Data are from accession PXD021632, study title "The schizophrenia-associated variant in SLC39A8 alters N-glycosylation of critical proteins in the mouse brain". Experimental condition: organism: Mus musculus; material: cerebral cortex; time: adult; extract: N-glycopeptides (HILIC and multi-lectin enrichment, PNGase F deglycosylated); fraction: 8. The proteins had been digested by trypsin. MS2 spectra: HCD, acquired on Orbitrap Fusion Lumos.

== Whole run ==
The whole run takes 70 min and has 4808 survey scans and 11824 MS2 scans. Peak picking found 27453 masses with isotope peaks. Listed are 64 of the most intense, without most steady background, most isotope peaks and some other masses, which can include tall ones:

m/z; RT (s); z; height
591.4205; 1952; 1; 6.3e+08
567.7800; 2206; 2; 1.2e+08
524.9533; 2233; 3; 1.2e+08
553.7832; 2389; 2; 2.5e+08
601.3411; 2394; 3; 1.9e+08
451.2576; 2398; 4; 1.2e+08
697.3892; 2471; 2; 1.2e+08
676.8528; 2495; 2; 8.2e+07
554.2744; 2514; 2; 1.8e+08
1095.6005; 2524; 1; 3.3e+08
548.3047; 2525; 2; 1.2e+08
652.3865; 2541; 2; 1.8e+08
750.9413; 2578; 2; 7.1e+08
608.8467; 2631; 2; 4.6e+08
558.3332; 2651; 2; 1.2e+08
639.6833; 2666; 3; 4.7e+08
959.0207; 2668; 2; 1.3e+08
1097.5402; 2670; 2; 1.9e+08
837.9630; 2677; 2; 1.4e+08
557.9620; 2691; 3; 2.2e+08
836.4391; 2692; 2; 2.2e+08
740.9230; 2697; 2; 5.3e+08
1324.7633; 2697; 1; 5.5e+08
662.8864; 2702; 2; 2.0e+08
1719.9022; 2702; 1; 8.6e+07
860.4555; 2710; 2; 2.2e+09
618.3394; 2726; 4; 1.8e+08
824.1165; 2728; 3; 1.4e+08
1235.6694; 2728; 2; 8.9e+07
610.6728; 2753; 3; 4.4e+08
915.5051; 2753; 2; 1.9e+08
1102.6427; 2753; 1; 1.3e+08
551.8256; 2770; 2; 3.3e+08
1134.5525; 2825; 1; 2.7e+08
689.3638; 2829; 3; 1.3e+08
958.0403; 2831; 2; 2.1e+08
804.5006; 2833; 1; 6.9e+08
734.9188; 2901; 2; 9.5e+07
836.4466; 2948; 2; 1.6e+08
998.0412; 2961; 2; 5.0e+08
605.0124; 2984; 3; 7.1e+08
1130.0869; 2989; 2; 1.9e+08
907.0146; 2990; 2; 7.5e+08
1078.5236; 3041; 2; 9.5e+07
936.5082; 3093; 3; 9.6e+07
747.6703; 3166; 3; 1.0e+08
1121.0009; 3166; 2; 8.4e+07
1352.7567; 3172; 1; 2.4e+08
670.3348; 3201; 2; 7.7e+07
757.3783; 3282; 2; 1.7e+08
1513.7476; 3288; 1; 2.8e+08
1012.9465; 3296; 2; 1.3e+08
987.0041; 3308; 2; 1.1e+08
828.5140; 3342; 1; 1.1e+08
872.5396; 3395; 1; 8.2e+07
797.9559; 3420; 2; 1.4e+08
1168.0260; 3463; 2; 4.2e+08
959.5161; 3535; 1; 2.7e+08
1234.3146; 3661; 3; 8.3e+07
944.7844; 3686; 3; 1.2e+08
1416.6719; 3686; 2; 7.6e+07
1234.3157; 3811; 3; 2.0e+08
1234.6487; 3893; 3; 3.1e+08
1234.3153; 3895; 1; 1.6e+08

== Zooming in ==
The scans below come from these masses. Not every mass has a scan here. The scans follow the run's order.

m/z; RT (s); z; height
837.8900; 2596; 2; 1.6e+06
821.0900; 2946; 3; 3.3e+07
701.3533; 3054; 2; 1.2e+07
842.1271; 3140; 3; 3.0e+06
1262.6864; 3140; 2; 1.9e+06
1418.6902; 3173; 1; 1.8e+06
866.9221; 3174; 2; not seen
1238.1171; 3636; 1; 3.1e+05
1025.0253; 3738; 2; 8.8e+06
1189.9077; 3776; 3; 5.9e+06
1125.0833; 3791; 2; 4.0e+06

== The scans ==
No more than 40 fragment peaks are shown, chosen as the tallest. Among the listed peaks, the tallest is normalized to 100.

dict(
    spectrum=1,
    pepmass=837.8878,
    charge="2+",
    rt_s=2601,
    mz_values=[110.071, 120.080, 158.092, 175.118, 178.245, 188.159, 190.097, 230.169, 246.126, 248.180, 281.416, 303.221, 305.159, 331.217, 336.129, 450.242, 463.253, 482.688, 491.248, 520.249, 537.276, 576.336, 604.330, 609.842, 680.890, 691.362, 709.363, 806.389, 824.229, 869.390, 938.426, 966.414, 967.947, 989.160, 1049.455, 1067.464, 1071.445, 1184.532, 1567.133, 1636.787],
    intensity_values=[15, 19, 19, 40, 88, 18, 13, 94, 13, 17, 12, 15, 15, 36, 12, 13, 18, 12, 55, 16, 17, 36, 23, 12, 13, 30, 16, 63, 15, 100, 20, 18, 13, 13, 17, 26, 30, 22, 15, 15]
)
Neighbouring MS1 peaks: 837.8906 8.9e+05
Candidates, best first:
* [+229.1629]-TC[+57.0215]LSN[+0.9840]C[+57.0215]TASQFR (prob. 99%)
Assigned peaks:
| m/z | ion |
|---|---|
| 869.390 | y7 |
| 230.169 | cleaved tag |
| 806.389 | b5 |
| 491.248 | b2 |
| 175.118 | y1 |
| 576.336 | a3 |
| 331.217 | b1 |
| 691.362 | b4 |
| 1071.445 | y9 |
| 1067.464 | b7 |
| 604.330 | b3 |
| 1184.532 | y10 |
| 938.426 | a6 |
| 120.080 | F immonium |
| 158.092 | y1-17 |
| 463.253 | a2 |
| 966.414 | b6 |
| 1049.455 | b7-18 |
| 537.276 | y4 |
| 709.363 | y6 |
| 520.249 | y4-17 |
| 305.159 | y2-17 |
| 303.221 | a1 |
| 450.242 | y3 |

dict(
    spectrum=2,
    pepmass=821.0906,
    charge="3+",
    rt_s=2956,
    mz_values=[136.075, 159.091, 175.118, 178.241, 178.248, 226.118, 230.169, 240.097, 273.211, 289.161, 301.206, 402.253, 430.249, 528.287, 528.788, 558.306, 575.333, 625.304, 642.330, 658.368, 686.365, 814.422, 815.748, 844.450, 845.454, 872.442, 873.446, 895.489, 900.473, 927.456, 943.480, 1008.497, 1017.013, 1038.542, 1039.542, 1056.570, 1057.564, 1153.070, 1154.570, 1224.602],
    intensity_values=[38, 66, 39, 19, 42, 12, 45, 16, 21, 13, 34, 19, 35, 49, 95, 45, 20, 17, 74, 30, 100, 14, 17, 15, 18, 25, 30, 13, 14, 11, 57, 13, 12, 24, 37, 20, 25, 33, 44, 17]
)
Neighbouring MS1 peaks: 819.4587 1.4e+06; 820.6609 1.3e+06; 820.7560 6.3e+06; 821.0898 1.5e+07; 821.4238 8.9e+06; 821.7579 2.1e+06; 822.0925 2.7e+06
Candidates, best first:
* [+229.1629]-AEQQWALYADGSIRPQQNR picked at isotope +1 (prob. 99%)
Assigned peaks:
| m/z | ion |
|---|---|
| 686.365 | b4 |
| 528.788 | y9^2+i |
| 642.330 | y5 |
| 159.091 | W immonium |
| 943.480 | b6 |
| 528.287 | y9^2 |
| 230.169 | cleaved tag |
| 558.306 | b3 |
| 175.118 | y1 |
| 136.075 | Y immonium |
| 1039.542 | b7-17 |
| 430.249 | b2 |
| 301.206 | b1 |
| 658.368 | a4 |
| 873.446 | b5+i |
| 1057.564 | b7+i |
| 872.442 | b5 |
| 273.211 | a1 |
| 1056.570 | b7 |
| 402.253 | a2 |
| 845.454 | a5+i |
| 1224.602 | y11-17 |
| 625.304 | y5-17 |
| 844.450 | a5 |
| 289.161 | y2 |
| 226.118 | internal-PQ |

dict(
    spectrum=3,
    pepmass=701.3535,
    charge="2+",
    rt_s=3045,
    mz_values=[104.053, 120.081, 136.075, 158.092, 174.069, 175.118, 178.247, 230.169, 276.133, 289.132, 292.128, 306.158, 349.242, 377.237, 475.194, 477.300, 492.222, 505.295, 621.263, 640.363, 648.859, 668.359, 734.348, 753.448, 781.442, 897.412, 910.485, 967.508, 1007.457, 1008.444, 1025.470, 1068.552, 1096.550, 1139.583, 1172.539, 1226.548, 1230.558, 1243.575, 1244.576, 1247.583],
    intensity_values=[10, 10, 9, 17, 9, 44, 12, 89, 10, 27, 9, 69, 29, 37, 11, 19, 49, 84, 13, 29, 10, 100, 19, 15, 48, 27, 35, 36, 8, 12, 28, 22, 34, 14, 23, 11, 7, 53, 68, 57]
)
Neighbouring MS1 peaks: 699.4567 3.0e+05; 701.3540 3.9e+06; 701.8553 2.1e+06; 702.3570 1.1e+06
Candidates, best first:
* [+229.1629]-FQYIEGEMR (prob. 99%)
Assigned peaks:
| m/z | ion |
|---|---|
| 668.359 | b3 |
| 230.169 | cleaved tag |
| 505.295 | b2 |
| 306.158 | y2 |
| 492.222 | y4 |
| 781.442 | b4 |
| 175.118 | y1 |
| 377.237 | b1 |
| 967.508 | b6 |
| 910.485 | b5 |
| 1096.550 | b7 |
| 640.363 | a3 |
| 349.242 | a1 |
| 1025.470 | y8 |
| 897.412 | y7 |
| 289.132 | y2-17 |
| 1068.552 | a7 |
| 734.348 | y6 |
| 477.300 | a2 |
| 158.092 | y1-17 |
| 753.448 | a4 |
| 621.263 | y5 |
| 1008.444 | y8-17 |
| 475.194 | y4-17 |
| 120.081 | F immonium |
| 104.053 | M immonium |
| 136.075 | Y immonium |
| 292.128 | internal-QY |
| 1007.457 | y8-18 |

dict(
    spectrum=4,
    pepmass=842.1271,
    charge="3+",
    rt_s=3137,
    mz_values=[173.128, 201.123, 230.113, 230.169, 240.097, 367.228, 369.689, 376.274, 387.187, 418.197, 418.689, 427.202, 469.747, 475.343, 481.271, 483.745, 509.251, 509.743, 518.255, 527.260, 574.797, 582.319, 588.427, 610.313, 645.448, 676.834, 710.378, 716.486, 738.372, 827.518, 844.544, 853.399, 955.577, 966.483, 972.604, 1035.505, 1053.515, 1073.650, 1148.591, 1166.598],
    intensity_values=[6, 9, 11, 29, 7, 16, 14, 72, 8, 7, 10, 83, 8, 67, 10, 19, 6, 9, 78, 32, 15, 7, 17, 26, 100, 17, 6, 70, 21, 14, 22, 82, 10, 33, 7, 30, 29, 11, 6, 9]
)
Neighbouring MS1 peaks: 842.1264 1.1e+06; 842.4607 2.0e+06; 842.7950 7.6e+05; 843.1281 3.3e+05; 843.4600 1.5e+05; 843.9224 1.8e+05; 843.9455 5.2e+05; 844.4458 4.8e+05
Candidates, best first:
* [+229.1629]-HNEQN[+0.9840]LSLADVTQQAGLVK[+229.1629] (prob. 99%)
Assigned peaks:
| m/z | ion |
|---|---|
| 645.448 | y4 |
| 427.202 | b5^2 |
| 853.399 | b5 |
| 518.255 | b7-18^2 |
| 376.274 | y1 |
| 716.486 | y5 |
| 475.343 | y2 |
| 966.483 | b6 |
| 527.260 | b7^2 |
| 1035.505 | b7-18 |
| 1053.515 | b7 |
| 230.169 | cleaved tag |
| 610.313 | b3 |
| 844.544 | y6 |
| 738.372 | b4 |
| 483.745 | b6^2 |
| 588.427 | y3 |
| 676.834 | b10^2 |
| 367.228 | b1 |
| 574.797 | b8-18^2 |
| 827.518 | y6-17 |
| 369.689 | b4^2 |
| 1073.650 | y8 |
| 230.113 | internal-TQ |
| 481.271 | b2 |
| 418.689 | b5-17^2 |
| 955.577 | y7-17 |
| 201.123 | internal-LS |
| 1166.598 | b8 |
| 387.187 | internal-SLAD |
| 972.604 | y7 |
| 582.319 | a3 |
| 418.197 | b5-18^2 |
| 710.378 | a4 |
| 173.128 | internal-LS-28 |
| 1148.591 | b8-18 |

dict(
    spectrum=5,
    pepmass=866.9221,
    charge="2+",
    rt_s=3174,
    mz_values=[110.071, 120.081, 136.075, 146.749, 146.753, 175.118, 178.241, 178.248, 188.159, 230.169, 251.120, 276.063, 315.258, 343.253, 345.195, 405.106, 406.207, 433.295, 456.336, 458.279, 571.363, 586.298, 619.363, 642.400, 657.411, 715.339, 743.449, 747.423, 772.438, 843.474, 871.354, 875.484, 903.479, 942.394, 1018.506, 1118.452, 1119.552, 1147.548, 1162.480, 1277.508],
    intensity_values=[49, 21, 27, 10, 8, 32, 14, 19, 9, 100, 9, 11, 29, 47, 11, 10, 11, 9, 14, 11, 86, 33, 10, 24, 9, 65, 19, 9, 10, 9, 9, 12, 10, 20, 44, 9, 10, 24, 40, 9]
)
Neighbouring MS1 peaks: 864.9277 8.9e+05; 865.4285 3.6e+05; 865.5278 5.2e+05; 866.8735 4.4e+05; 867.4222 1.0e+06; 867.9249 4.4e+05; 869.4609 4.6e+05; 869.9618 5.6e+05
Candidates, best first:
* [+229.1629]-LLN[+0.9840]ATC[+57.0215]DEYFTR (prob. 99%)
Assigned peaks:
| m/z | ion |
|---|---|
| 230.169 | cleaved tag |
| 571.363 | b3 |
| 715.339 | y5 |
| 343.253 | b1 |
| 1018.506 | b7 |
| 1162.480 | y9 |
| 586.298 | y4 |
| 175.118 | y1 |
| 315.258 | a1 |
| 136.075 | Y immonium |
| 1147.548 | b8 |
| 642.400 | b4 |
| 120.081 | F immonium |
| 743.449 | b5 |
| 456.336 | b2 |
| 875.484 | a6 |
| 276.063 | internal-C[+57.0215]D |
| 406.207 | y3-17 |
| 405.106 | internal-C[+57.0215]DE |
| 1119.552 | a8 |
| 903.479 | b6 |
| 1277.508 | y10 |

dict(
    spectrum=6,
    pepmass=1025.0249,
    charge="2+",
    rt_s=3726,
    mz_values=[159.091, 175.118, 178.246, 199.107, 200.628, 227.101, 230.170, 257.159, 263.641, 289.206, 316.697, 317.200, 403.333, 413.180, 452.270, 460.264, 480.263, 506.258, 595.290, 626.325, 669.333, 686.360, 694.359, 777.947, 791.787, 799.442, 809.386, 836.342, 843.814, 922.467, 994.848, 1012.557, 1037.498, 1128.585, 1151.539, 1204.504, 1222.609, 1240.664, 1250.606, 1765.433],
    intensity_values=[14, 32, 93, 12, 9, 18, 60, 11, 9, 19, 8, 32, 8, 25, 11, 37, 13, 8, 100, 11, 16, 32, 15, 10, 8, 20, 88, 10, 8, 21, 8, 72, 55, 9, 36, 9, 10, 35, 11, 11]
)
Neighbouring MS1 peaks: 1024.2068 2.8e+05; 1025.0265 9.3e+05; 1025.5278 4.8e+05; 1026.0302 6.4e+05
Candidates, best first:
* [+229.1629]-SYDVDLDNVLPEWVR (prob. 99%)
Assigned peaks:
| m/z | ion |
|---|---|
| 595.290 | b3 |
| 809.386 | b5 |
| 1012.557 | y8 |
| 230.170 | cleaved tag |
| 1037.498 | b7 |
| 460.264 | y3 |
| 1151.539 | b8 |
| 1240.664 | y10 |
| 175.118 | y1 |
| 317.200 | b1 |
| 686.360 | y5 |
| 413.180 | internal-PEW |
| 922.467 | b6 |
| 799.442 | y6 |
| 289.206 | a1 |
| 227.101 | internal-PE |
| 669.333 | y5-17 |
| 694.359 | b4 |
| 159.091 | W immonium |
| 480.263 | b2 |
| 199.107 | internal-PE-28 |
| 452.270 | a2 |
| 257.159 | y2-17 |
| 1250.606 | b9 |
| 1222.609 | a9 |

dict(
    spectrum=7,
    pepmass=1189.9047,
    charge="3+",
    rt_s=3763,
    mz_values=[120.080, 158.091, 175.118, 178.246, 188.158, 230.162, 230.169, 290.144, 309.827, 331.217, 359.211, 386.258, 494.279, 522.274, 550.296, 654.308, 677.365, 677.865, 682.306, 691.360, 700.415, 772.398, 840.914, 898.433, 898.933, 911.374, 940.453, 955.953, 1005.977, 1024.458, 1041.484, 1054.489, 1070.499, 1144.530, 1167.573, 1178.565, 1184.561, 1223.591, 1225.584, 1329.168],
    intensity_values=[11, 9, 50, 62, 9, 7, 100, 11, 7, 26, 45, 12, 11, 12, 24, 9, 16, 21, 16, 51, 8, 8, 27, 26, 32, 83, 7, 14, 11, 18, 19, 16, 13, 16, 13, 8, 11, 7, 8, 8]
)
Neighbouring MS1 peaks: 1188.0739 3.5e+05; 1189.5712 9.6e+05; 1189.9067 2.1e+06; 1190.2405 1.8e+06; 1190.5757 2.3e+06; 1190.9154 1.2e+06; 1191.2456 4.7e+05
Candidates, best first:
* [+229.1629]-EYC[+57.0215]NDLK[+229.1629]PSDN[+0.9840]N[+0.9840]TEFLLNFNEFIDR (prob. 70%)
* [+229.1629]-EYC[+57.0215]NDLK[+229.1629]PSDNN[+0.9840]TEFLLNFNEFIDR picked at isotope +1 (prob. 25%)
Assigned peaks under the best match:
| m/z | ion |
|---|---|
| 230.169 | cleaved tag |
| 911.374 | b5 |
| 691.360 | b7^2 |
| 175.118 | y1 |
| 359.211 | b1 |
| 898.933 | b11^2+i |
| 840.914 | b10^2 |
| 331.217 | a1 |
| 898.433 | b11^2 |
| 550.296 | y4 |
| 1024.458 | b6 |
| 682.306 | b3 |
| 1144.530 | b15^2 |
| 1054.489 | y8 |
| 955.953 | b12^2 |
| 1167.573 | y9 |
| 1070.499 | y24^3 |
| 522.274 | b2 |
| 494.279 | a2 |
| 120.080 | F immonium |
| 290.144 | y2 |
| 654.308 | a3 |
| 158.091 | y1-17 |
| 1329.168 | y20^2 |
| 700.415 | internal-NDLK[+229.1629] |
| 940.453 | y7 |

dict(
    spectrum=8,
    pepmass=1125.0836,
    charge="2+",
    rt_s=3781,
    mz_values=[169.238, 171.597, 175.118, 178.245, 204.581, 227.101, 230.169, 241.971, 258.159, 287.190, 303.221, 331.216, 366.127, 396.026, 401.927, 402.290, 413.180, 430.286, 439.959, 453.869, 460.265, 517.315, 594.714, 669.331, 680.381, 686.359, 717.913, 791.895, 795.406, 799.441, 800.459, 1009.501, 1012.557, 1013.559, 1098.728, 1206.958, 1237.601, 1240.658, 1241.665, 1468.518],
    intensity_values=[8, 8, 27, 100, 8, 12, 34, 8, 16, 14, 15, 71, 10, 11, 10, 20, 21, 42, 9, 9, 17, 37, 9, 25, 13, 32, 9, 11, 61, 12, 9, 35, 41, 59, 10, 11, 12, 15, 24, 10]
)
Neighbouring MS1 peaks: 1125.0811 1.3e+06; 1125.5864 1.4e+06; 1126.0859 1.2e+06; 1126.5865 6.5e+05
Relative to scan 6, the neutral mass is about 200.12 Da heavier. Shared peaks include that scan's y1, y3, y5, y6, y8 and y10. Moved by the same mass: scan 6's b1 to 517.315 (b3 here), b2 to 680.381 (b4 here), b3 to 795.406 (b5 here), b5 to 1009.501 (b7 here), b7 to 1237.601 (b9 here).
Candidates, best first:
* [+229.1629]-TVSYDVDLDNVLPEWVR (prob. 99%)
Assigned peaks:
| m/z | ion |
|---|---|
| 331.216 | b1 |
| 795.406 | b5 |
| 430.286 | b2 |
| 1012.557 | y8 |
| 517.315 | b3 |
| 1009.501 | b7 |
| 230.169 | cleaved tag |
| 686.359 | y5 |
| 175.118 | y1 |
| 669.331 | y5-17 |
| 413.180 | internal-PEW |
| 402.290 | a2 |
| 460.265 | y3 |
| 1240.658 | y10 |
| 303.221 | a1 |
| 680.381 | b4 |
| 227.101 | internal-PE |
| 799.441 | y6 |
| 1237.601 | b9 |
| 366.127 | internal-SYD |

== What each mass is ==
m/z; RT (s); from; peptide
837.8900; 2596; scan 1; [+229.1629]-TC[+57.0215]LSN[+0.9840]C[+57.0215]TASQFR
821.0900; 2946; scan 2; [+229.1629]-AEQQWALYADGSIRPQQNR picked at isotope +1
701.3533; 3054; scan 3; [+229.1629]-FQYIEGEMR
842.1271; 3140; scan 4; [+229.1629]-HNEQN[+0.9840]LSLADVTQQAGLVK[+229.1629]
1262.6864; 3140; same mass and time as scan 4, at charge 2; [+229.1629]-HNEQN[+0.9840]LSLADVTQQAGLVK[+229.1629]
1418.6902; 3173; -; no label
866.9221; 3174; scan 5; [+229.1629]-LLN[+0.9840]ATC[+57.0215]DEYFTR
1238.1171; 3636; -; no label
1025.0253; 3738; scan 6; [+229.1629]-SYDVDLDNVLPEWVR
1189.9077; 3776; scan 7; [+229.1629]-EYC[+57.0215]NDLK[+229.1629]PSDN[+0.9840]N[+0.9840]TEFLLNFNEFIDR (modification uncertain)
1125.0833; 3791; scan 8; [+229.1629]-TVSYDVDLDNVLPEWVR